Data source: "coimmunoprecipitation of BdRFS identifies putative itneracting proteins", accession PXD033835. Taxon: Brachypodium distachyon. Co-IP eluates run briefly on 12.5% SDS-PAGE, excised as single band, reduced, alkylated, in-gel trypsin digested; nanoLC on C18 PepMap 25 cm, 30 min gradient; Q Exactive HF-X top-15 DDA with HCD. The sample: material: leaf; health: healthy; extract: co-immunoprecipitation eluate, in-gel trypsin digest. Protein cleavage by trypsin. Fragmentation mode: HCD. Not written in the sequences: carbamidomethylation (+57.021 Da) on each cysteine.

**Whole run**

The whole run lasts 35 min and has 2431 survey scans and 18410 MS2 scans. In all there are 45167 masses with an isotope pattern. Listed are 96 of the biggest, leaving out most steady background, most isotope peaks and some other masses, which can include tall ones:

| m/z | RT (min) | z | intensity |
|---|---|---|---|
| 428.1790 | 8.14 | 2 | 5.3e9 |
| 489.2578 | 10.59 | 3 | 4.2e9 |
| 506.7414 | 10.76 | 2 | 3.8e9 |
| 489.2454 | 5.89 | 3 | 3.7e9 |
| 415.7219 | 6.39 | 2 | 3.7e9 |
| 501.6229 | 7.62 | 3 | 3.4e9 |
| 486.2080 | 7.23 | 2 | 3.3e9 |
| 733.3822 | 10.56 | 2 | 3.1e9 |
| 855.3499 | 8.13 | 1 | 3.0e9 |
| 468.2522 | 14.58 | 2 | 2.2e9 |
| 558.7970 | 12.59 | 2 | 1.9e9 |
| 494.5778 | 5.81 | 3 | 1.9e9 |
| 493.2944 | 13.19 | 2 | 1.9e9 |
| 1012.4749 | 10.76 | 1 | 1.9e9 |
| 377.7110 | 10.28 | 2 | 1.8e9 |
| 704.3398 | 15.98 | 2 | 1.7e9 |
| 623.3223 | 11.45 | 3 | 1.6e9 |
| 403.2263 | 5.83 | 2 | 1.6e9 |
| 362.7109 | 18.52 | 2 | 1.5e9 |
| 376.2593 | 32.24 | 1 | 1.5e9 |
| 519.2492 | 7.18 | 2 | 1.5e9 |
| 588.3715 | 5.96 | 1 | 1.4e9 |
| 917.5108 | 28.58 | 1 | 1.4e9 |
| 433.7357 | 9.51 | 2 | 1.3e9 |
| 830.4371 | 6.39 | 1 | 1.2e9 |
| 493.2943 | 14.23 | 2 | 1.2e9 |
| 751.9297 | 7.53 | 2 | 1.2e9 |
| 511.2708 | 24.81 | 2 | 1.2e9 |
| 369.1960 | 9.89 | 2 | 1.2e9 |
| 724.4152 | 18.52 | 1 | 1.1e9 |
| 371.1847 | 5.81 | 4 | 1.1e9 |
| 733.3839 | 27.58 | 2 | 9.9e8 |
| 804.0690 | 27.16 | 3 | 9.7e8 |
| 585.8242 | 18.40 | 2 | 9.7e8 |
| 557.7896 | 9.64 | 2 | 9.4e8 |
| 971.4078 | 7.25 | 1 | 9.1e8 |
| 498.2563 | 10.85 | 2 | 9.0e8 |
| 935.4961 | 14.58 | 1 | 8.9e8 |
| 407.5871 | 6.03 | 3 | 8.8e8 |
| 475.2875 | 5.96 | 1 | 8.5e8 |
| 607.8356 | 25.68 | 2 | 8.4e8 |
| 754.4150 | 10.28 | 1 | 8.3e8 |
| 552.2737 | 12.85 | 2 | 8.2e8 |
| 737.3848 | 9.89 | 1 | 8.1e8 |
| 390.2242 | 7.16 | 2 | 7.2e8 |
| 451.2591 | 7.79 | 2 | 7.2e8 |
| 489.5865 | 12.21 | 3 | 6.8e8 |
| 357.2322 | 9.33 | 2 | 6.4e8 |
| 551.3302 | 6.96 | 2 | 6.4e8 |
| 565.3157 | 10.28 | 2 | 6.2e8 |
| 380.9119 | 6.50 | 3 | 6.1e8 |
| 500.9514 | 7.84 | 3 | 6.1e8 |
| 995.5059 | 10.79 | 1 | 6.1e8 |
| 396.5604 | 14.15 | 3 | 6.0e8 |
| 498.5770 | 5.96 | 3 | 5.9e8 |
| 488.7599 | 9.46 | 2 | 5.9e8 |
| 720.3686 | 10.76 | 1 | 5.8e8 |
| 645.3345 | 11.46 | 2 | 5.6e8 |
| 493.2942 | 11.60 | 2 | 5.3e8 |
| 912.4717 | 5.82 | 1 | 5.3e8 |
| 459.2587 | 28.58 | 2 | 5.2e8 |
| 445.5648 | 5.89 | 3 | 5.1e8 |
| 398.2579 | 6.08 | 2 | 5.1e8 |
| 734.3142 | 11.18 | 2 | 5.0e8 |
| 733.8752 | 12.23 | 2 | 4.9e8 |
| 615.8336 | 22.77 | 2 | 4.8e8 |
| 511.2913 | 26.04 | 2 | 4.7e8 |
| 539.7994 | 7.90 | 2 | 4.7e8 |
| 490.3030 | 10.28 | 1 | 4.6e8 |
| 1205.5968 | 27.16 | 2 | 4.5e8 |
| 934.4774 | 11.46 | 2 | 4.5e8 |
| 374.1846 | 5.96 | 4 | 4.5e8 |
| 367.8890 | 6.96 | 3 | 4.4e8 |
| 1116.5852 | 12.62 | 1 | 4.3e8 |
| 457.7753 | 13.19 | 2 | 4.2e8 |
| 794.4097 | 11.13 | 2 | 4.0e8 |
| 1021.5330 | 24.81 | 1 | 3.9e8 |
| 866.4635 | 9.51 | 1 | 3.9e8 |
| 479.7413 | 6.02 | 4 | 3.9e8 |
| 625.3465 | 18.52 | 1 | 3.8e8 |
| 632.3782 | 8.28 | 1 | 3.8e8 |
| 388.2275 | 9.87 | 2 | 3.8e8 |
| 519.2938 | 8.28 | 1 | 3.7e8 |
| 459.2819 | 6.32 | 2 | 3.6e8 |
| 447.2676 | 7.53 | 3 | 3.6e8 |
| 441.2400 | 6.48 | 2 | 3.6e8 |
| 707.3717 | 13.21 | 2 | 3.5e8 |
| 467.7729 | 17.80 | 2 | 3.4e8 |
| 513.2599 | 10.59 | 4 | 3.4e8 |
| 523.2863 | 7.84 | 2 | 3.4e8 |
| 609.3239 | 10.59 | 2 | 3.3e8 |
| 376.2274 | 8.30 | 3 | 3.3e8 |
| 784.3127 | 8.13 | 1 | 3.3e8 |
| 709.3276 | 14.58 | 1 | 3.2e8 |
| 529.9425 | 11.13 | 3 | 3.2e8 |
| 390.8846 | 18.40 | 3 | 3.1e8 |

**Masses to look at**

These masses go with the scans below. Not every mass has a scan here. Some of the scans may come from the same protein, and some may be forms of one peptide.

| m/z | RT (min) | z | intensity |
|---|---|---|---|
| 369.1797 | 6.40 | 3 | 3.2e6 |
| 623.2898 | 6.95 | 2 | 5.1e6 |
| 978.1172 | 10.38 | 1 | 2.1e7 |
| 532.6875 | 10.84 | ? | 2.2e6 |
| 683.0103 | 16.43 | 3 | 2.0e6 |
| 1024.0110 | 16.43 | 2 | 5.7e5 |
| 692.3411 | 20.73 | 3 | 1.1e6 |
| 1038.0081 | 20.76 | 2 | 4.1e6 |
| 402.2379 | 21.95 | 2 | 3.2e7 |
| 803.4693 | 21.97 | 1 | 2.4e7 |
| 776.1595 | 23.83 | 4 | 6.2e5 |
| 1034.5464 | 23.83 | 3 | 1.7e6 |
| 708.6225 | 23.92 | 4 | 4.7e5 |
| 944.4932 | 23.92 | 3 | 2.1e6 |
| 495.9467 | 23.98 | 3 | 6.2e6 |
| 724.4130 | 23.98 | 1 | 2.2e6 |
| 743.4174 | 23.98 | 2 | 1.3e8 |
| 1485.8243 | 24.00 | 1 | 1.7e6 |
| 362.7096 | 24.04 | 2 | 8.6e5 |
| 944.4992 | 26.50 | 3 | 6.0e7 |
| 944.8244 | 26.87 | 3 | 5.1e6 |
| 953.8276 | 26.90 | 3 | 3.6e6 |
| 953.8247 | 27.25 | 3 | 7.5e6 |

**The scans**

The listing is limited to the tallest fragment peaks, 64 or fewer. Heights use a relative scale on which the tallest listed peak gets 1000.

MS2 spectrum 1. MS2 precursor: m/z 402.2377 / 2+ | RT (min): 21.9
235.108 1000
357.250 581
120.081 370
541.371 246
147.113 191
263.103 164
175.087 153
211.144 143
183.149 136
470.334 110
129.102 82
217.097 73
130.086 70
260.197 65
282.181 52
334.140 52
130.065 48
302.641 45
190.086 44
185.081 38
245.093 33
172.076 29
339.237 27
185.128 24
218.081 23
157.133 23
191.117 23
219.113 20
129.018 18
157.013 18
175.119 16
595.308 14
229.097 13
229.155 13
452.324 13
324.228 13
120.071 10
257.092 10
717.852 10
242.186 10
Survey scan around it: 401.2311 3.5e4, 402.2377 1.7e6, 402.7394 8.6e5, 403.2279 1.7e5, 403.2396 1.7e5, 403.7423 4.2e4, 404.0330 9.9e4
Peak annotations:
a2	235.11
y3	357.25
immonium F	120.08
y5	541.37
y1	147.11
b2	263.10
LP internal	211.14
LP-28 internal	183.15
y4	470.33
y1-18	129.10
y1-17	130.09
y2	260.20
ALP internal	282.18
b3	334.14
b2-18	245.09
y3-18	339.24
AL internal	185.13
AL-28 internal	157.13
FA-28 internal	191.12
FA internal	219.11
y4-18	452.32
LPL internal	324.23
y2-18	242.19
Candidate peptides:
* DFALPLK | 0.99

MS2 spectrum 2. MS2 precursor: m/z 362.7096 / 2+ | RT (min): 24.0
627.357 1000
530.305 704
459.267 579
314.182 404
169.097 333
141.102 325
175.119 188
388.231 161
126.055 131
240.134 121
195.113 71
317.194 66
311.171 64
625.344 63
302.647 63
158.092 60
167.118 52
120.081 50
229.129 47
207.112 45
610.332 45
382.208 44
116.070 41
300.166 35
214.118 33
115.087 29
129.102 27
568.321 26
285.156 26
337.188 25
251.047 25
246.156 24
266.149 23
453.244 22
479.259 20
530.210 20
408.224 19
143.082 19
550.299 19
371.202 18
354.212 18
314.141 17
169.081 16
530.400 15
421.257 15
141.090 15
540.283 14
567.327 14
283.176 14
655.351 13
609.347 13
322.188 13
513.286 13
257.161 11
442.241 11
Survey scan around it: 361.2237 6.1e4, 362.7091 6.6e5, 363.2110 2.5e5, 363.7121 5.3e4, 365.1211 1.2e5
Peak annotations:
y7	627.36
y6	530.31
y5	459.27
y7^2	314.18
PA internal	169.10
PA-28 internal	141.10
y1	175.12
y4	388.23
PAA internal	240.13
b2	195.11
y3	317.19
PAAA internal	311.17
y1-17	158.09
a2	167.12
y2-17	229.13
y7-17	610.33
PAAAA internal	382.21
y3-17	300.17
AAA internal	214.12
AA-28 internal	115.09
AAAA internal	285.16
b4	337.19
y2	246.16
b3	266.15
PAAAAA internal	453.24
b6	479.26
b5	408.22
AA internal	143.08
b7	550.30
y4-17	371.20
y5-17	442.24
Candidate peptides:
* PPAAAAAR | 0.99

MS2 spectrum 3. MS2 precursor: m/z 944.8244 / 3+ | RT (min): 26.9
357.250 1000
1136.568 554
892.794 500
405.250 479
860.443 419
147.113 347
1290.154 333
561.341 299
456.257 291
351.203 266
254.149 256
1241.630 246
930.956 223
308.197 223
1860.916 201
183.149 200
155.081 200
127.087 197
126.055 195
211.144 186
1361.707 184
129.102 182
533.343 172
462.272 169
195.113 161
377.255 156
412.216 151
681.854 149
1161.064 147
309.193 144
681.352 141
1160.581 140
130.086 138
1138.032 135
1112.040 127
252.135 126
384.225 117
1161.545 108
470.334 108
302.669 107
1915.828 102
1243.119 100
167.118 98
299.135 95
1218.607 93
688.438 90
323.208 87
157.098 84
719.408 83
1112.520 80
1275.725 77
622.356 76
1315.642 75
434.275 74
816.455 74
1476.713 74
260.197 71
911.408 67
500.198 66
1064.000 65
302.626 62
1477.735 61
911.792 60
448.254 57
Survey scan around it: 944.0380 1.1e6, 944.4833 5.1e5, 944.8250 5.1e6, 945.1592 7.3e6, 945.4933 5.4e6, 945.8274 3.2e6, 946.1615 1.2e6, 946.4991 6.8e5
Against scan 1, the neutral mass is about 2028.99 Da heavier. Shared peaks include scan 1's y1, y2, y3 and y4.
Peak annotations:
y3	357.25
y22^2	1136.57
y26^3	892.79
PPPL internal	405.25
y25^3	860.44
y1	147.11
y25^2	1290.15
b6	561.34
b4	351.20
b3	254.15
y24^2	1241.63
y17^2	930.96
PPL internal	308.20
y17	1860.92
PL-28 internal	183.15
GP internal	155.08
GP-28 internal	127.09
PL internal	211.14
y12	1361.71
a2	129.10
a6	533.34
PP internal	195.11
PSGGL internal	412.22
y12^2 isotope	681.85
y12^2	681.35
y1-17	130.09
b23-17^2	1138.03
GPP internal	252.14
y4	470.33
PP-28 internal	167.12
PSGG internal	299.14
y6	688.44
a4	323.21
b2	157.10
y13	1476.71
y2	260.20
PGTEN[+0.9840] internal	500.20
b22-18^2	1064.00
y27^3	911.79
b5	448.25
Candidate peptides:
* VGPPPLPSGGLPGTEN[+0.9840]SDEARDFALPLK | 0.90

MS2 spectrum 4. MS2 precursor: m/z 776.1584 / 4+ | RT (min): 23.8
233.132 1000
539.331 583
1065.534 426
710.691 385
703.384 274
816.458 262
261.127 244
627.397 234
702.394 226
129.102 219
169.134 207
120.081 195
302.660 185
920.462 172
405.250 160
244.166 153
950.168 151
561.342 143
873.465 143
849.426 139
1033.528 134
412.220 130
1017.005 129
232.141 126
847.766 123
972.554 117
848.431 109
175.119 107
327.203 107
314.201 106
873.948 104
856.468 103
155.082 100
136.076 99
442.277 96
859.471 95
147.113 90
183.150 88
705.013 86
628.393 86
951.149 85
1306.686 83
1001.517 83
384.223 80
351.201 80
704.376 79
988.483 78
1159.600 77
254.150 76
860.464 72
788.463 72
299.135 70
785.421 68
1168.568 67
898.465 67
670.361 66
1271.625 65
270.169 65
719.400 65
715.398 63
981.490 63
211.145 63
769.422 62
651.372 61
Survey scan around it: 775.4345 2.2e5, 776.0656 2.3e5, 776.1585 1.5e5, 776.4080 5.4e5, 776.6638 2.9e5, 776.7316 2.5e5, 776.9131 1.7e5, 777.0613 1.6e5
Compared with scan 3, the neutral mass is about 269.15 Da heavier. Recurring here: that scan's b3, b4 and b6. Moved by the same mass, divided by the ion's charge: that scan's y17^2 to 1065.53 (y19^2 here), y25^3 to 950.17 (y27^3 here), y27^3 to 1001.52 (y29^3 here).
Peak annotations:
y19^2	1065.53
y19^3	710.69
y5	627.40
a2	129.10
immonium F	120.08
PPPL internal	405.25
y27^3	950.17
b6	561.34
y15^2	873.47
PSGGL internal	412.22
y18^2	1017.01
y24^3	847.77
b11	972.55
y1	175.12
y5^2	314.20
b10	859.47
y29^3	1001.52
b4	351.20
y17^2	988.48
b3	254.15
PSGG internal	299.14
y12^2	715.40
Candidate peptides:
* VGPPPLPSGGLPGTENSDEARDFALPLKNR | 0.90

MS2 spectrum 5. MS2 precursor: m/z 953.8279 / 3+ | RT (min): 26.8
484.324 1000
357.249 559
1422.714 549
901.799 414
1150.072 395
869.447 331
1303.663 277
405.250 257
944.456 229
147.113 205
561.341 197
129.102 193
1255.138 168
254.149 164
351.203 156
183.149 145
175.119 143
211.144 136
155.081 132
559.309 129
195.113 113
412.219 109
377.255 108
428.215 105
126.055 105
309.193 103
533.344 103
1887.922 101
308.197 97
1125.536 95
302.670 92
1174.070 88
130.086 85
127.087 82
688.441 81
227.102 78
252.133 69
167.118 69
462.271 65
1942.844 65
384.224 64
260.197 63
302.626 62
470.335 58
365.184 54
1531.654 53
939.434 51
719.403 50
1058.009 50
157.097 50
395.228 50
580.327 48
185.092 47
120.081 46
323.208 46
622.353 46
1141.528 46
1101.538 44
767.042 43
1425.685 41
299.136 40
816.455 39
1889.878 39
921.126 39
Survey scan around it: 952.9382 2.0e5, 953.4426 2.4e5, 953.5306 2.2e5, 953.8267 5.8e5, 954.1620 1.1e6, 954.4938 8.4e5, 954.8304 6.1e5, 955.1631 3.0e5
Peak annotations:
y3	357.25
y22^2	1150.07
y25^3	869.45
y25^2	1303.66
PPPL internal	405.25
y17^2	944.46
y1	147.11
b6	561.34
a2	129.10
y24^2	1255.14
b3	254.15
b4	351.20
PSGGL internal	412.22
a6	533.34
y17	1887.92
PPL internal	308.20
y1-17	130.09
y6	688.44
GPP internal	252.13
y2	260.20
y4	470.34
y20^2	1058.01
b2	157.10
PLPS internal	395.23
y10^2	580.33
immonium F	120.08
a4	323.21
y21^2	1101.54
PSGG internal	299.14
Candidate peptides:
* VGPPPLPSGGLPGTENS[+27.9949]DEARDFALPLK | 0.25
* VGPPPLPSGGLPGT[+27.9949]ENSDEARDFALPLK | 0.15
* none of these | 0.60

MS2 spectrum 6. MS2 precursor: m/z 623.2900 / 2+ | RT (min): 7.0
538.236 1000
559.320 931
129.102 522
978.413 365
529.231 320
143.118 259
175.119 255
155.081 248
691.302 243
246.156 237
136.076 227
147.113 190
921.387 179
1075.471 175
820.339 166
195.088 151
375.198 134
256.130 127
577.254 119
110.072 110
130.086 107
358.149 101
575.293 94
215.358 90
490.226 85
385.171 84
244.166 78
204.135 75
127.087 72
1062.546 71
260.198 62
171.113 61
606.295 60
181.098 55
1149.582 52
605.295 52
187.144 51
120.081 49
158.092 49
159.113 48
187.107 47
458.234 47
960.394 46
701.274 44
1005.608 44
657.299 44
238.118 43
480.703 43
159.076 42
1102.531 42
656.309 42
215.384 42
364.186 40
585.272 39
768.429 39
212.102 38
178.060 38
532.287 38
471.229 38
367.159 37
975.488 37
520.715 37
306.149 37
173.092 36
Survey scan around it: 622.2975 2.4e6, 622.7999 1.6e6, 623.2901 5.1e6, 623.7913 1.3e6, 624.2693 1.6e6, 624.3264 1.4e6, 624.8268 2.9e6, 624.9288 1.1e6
Peak annotations:
y10^2	538.24
y9	978.41
y10-18^2	529.23
a2	143.12
y1	175.12
PG internal	155.08
y6	691.30
y2	246.16
y8	921.39
y10	1075.47
y7	820.34
y3	375.20
PGT internal	256.13
y5	577.25
y4	490.23
PGTE internal	385.17
PG-28 internal	127.09
b2	171.11
y1-17	158.09
y9-18	960.39
PGT-18 internal	238.12
y9-18^2	480.70
GT internal	159.08
Candidate peptides:
* GLPGTENSDEAR | 0.99

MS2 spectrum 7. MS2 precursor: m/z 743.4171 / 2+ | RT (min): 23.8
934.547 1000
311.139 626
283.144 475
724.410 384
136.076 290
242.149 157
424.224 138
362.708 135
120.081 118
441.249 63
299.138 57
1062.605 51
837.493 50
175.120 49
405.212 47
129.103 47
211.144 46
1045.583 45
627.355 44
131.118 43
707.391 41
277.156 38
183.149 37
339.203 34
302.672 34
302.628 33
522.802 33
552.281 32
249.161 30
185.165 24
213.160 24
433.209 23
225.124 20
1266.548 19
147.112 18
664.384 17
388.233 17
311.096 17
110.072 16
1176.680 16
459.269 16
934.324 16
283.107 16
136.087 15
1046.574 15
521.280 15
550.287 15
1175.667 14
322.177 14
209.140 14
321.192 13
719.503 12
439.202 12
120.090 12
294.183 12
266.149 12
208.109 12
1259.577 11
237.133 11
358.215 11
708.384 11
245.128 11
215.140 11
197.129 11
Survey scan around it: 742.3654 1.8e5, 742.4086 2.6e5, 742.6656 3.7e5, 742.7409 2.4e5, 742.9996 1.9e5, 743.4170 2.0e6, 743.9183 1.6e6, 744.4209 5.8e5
Against scan 2, this peptide measures about 761.41 Da heavier. Recurring here: that scan's y1, y4, y5 and y7.
Peak annotations:
y10	934.55
b2	311.14
a2	283.14
y8	724.41
immonium Y	136.08
LQ internal	242.15
b3	424.22
y8^2	362.71
immonium F	120.08
y11	1062.61
y9	837.49
y1	175.12
YLQ internal	405.21
PL internal	211.14
y11-17	1045.58
y7	627.36
YL internal	277.16
PL-28 internal	183.15
LQP internal	339.20
b4	552.28
YL-28 internal	249.16
y4	388.23
y5	459.27
PPA internal	266.15
Candidate peptides:
* FYLQPLPPAAAAAR | 0.99

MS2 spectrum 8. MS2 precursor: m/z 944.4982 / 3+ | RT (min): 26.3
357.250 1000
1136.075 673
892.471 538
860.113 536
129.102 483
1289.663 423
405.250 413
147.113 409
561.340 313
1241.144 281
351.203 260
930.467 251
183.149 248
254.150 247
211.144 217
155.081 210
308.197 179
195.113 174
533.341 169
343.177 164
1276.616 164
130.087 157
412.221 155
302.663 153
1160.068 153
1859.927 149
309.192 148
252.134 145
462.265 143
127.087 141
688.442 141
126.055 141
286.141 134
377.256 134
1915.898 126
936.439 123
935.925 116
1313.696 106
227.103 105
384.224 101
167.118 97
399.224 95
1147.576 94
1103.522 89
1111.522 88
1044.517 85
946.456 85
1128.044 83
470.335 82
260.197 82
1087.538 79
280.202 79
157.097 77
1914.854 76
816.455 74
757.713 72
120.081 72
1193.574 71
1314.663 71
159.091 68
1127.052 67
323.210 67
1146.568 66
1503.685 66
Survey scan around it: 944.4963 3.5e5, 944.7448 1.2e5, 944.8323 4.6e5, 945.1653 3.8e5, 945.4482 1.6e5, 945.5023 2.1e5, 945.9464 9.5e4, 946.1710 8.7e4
Compared with scan 3, the neutral mass is about 0.98 Da lighter. The peaks in common include scan 3's b3, b4, b6, y1, y2, y3, y4 and y6. Shifted by that mass, divided by the ion's charge: scan 3's y17 to 1859.93, y17^2 to 930.47, y22^2 to 1136.08, y24^2 to 1241.14, y25^2 to 1289.66.
Peak annotations:
y3	357.25
y22^2	1136.08
y25^3	860.11
a2	129.10
y25^2	1289.66
PPPL internal	405.25
y1	147.11
b6	561.34
y24^2	1241.14
b4	351.20
y17^2	930.47
PL-28 internal	183.15
b3	254.15
PL internal	211.14
GP internal	155.08
PPL internal	308.20
PP internal	195.11
y1-17	130.09
PSGGL internal	412.22
y17	1859.93
GPP internal	252.13
GP-28 internal	127.09
y6	688.44
PP-28 internal	167.12
y4	470.34
y2	260.20
y21^2	1087.54
b2	157.10
immonium F	120.08
y22-18^2	1127.05
a4	323.21
Candidate peptides:
* VGPPPLPSGGLPGTENSDEARDFALPLK | 0.90

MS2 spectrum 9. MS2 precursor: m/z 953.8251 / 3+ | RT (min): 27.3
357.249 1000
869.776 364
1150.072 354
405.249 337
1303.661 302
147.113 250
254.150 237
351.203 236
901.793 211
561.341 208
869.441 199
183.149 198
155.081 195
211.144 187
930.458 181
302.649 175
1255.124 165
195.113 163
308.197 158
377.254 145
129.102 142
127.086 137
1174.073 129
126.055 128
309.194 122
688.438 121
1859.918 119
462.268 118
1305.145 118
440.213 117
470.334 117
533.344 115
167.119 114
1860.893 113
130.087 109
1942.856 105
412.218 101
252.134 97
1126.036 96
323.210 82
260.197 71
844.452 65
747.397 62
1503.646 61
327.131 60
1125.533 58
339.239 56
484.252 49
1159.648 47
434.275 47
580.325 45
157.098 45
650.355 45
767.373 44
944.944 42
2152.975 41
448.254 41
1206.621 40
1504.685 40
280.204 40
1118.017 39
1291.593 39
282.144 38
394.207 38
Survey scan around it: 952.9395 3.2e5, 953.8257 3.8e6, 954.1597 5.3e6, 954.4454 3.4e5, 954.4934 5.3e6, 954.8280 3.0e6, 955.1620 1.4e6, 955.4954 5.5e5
Peak annotations:
y3	357.25
y25^3 isotope	869.78
y22^2	1150.07
PPPL internal	405.25
y25^2	1303.66
y1	147.11
b3	254.15
b4	351.20
y26^3	901.79
b6	561.34
y25^3	869.44
PL-28 internal	183.15
GP internal	155.08
PL internal	211.14
y17^2	930.46
y24^2	1255.12
PP internal	195.11
PPL internal	308.20
a2	129.10
GP-28 internal	127.09
y6	688.44
y17	1859.92
PS[+27.9949]GGL internal	440.21
y4	470.33
a6	533.34
PP-28 internal	167.12
y1-17	130.09
GPP internal	252.13
a4	323.21
y2	260.20
PS[+27.9949]GG internal	327.13
y3-18	339.24
y10	1159.65
y10^2	580.33
b2	157.10
b5	448.25
y23^2	1206.62
Candidate peptides:
* VGPPPLPS[+27.9949]GGLPGTENSDEARDFALPLK | 0.35
* none of these | 0.65

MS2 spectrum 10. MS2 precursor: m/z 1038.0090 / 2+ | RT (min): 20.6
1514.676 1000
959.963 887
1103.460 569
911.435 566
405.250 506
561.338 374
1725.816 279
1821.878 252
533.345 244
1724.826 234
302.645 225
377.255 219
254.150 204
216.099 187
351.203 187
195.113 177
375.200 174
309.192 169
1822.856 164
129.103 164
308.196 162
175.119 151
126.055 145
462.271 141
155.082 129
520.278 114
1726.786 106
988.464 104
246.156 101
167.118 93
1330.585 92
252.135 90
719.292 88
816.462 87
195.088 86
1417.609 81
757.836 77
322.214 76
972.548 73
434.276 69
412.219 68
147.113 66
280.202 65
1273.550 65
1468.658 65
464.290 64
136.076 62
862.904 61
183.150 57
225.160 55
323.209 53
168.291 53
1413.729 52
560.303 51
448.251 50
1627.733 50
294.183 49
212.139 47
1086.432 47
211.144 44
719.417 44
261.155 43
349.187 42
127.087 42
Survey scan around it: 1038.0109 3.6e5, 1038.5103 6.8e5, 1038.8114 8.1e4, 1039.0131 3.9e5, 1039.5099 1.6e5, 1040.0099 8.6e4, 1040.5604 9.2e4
Compared with scan 8, the neutral mass is about 756.47 Da lighter. Shared peaks include that scan's b3, b4 and b6. Shifted by that mass, divided by the ion's charge: scan 8's y17 to 1103.46 (y10 here), y22^2 to 757.84 (y15^2 here), y24^2 to 862.90 (y17^2 here), y25^2 to 911.44 (y18^2 here).
Peak annotations:
y15	1514.68
y19^2	959.96
y10	1103.46
y18^2	911.44
PPPL internal	405.25
b6	561.34
y17 isotope	1725.82
y18	1821.88
a6	533.35
y17	1724.83
b3	254.15
b4	351.20
PP internal	195.11
y3	375.20
a2	129.10
PPL internal	308.20
y1	175.12
GP internal	155.08
y20^2	988.46
y2	246.16
PP-28 internal	167.12
y13	1330.59
GPP internal	252.14
y6	719.29
y14	1417.61
y15^2	757.84
b11	972.55
PSGGL internal	412.22
y12	1273.55
y17^2	862.90
PL-28 internal	183.15
a4	323.21
b5	448.25
y16	1627.73
y10-17	1086.43
PL internal	211.14
GPPP internal	349.19
GP-28 internal	127.09
Candidate peptides:
* VGPPPLPSGGLPGTENS[+27.9949]DEAR | 0.85
* none of these | 0.15

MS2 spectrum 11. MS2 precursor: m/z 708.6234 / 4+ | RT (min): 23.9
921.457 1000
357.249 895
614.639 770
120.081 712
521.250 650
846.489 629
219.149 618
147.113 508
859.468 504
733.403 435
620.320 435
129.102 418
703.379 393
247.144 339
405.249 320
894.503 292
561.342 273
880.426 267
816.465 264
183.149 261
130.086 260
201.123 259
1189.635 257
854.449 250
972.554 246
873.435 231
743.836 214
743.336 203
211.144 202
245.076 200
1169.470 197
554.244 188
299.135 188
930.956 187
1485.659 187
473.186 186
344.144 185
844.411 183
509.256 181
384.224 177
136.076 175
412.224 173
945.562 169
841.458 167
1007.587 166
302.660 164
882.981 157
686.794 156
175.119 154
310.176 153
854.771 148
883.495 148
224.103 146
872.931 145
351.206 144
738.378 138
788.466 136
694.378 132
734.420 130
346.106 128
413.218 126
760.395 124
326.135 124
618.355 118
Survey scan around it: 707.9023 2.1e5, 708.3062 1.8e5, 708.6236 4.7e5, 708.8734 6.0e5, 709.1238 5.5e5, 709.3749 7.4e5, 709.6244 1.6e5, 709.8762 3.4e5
Same neutral mass as scan 8, at another charge, but 2 min earlier. Shared peaks include that scan's b4, b6, y1 and y3.
Peak annotations:
y17-18^2	921.46
y3	357.25
immonium F	120.08
y1	147.11
b10	859.47
a2	129.10
PPPL internal	405.25
b6	561.34
y1-17	130.09
b11	972.55
y16-18^2 isotope	873.44
PSGG internal	299.14
y15-18^2	844.41
b10-18	841.46
y16-18^2	872.93
b4	351.21
y13^2	738.38
Candidate peptides:
* VGPPPLPSGGLPGTENSDEARDFALPLK | 0.90

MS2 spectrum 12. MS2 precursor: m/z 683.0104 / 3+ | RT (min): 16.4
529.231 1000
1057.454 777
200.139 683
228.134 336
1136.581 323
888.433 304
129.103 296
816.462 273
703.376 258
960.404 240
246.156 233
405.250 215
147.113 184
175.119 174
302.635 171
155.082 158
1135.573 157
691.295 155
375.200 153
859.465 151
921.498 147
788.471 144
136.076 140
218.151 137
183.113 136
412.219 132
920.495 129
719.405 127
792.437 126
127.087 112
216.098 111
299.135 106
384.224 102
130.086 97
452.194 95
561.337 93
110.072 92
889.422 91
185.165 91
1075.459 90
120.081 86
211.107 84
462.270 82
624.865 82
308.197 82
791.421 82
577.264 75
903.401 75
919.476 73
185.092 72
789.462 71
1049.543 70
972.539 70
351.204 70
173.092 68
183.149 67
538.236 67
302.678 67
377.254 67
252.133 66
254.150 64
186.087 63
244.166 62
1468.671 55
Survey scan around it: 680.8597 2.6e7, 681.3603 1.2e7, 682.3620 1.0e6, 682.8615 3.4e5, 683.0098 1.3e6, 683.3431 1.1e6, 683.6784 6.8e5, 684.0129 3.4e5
Against scan 10, this peptide measures about 27.99 Da lighter. Recurring here: scan 10's b3, b4, b6, b11, y1, y2 and y3. Moved by the same mass: scan 10's y6 to 691.30, y10 to 1075.46.
Peak annotations:
y10-18^2	529.23
y10-18	1057.45
GGL internal	228.13
y18-18^2	888.43
a2	129.10
y9-18	960.40
y2	246.16
PPPL internal	405.25
y1	175.12
GP internal	155.08
y6	691.30
y3	375.20
b10	859.47
PSGGL internal	412.22
GP-28 internal	127.09
PSGG internal	299.14
y8-18^2	452.19
b6	561.34
y10	1075.46
PPL internal	308.20
y5	577.26
PS internal	185.09
b11	972.54
b4	351.20
y10^2	538.24
GPP internal	252.13
b3	254.15
y15-18	1468.67
Candidate peptides:
* VGPPPLPSGGLPGTENSDEAR | 0.99

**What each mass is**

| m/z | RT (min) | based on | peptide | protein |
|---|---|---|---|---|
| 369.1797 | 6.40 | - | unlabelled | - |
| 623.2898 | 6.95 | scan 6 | GLPGTENSDEAR | Oxygen-evolving enhancer protein 3, chloroplastic (A0A2K2DL07) |
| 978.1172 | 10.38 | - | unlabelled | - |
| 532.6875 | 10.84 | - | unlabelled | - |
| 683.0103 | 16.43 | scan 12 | VGPPPLPSGGLPGTENSDEAR | Oxygen-evolving enhancer protein 3, chloroplastic (A0A2K2DL07) |
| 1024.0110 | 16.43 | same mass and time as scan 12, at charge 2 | VGPPPLPSGGLPGTENSDEAR | Oxygen-evolving enhancer protein 3, chloroplastic (A0A2K2DL07) |
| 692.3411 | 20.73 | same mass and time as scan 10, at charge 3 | VGPPPLPSGGLPGTENS[+27.9949]DEAR | Oxygen-evolving enhancer protein 3, chloroplastic (A0A2K2DL07) |
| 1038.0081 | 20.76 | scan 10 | VGPPPLPSGGLPGTENS[+27.9949]DEAR | Oxygen-evolving enhancer protein 3, chloroplastic (A0A2K2DL07) |
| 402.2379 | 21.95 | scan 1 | DFALPLK | Oxygen-evolving enhancer protein 3, chloroplastic (A0A2K2DL07) |
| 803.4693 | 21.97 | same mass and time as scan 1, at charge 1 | DFALPLK | Oxygen-evolving enhancer protein 3, chloroplastic (A0A2K2DL07) |
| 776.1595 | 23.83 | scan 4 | VGPPPLPSGGLPGTENSDEARDFALPLKNR | Oxygen-evolving enhancer protein 3, chloroplastic (A0A2K2DL07) |
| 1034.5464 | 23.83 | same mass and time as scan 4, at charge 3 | VGPPPLPSGGLPGTENSDEARDFALPLKNR | Oxygen-evolving enhancer protein 3, chloroplastic (A0A2K2DL07) |
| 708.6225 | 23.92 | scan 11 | VGPPPLPSGGLPGTENSDEARDFALPLK | Oxygen-evolving enhancer protein 3, chloroplastic (A0A2K2DL07) |
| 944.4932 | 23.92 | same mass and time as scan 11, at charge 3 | VGPPPLPSGGLPGTENSDEARDFALPLK | Oxygen-evolving enhancer protein 3, chloroplastic (A0A2K2DL07) |
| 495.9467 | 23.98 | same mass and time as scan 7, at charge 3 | FYLQPLPPAAAAAR | Oxygen-evolving enhancer protein 3, chloroplastic (A0A2K2DL07) |
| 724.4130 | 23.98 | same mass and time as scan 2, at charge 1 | PPAAAAAR | Oxygen-evolving enhancer protein 3, chloroplastic (A0A2K2DL07) |
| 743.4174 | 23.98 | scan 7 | FYLQPLPPAAAAAR | Oxygen-evolving enhancer protein 3, chloroplastic (A0A2K2DL07) |
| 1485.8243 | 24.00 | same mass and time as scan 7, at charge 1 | FYLQPLPPAAAAAR | Oxygen-evolving enhancer protein 3, chloroplastic (A0A2K2DL07) |
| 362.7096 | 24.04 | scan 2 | PPAAAAAR | Oxygen-evolving enhancer protein 3, chloroplastic (A0A2K2DL07) |
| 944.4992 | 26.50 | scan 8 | VGPPPLPSGGLPGTENSDEARDFALPLK | Oxygen-evolving enhancer protein 3, chloroplastic (A0A2K2DL07) |
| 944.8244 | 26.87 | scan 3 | VGPPPLPSGGLPGTEN[+0.9840]SDEARDFALPLK | Oxygen-evolving enhancer protein 3, chloroplastic (A0A2K2DL07) |
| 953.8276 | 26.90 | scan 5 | VGPPPLPSGGLPGTENS[+27.9949]DEARDFALPLK (only a guess) | Oxygen-evolving enhancer protein 3, chloroplastic (A0A2K2DL07), if the peptide is right |
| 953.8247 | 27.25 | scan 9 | VGPPPLPS[+27.9949]GGLPGTENSDEARDFALPLK (only a guess) | Oxygen-evolving enhancer protein 3, chloroplastic (A0A2K2DL07), if the peptide is right |

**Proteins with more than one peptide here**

- Scans 1, 2, 3, 4, 6, 7, 8, 10, 11 and 12: 7 peptides of Oxygen-evolving enhancer protein 3, chloroplastic (BRADI_1g25430v3, A0A2K2DL07). These scans cover residues 128-171 of its 270 residues. Scans 5 and 9 may belong here too.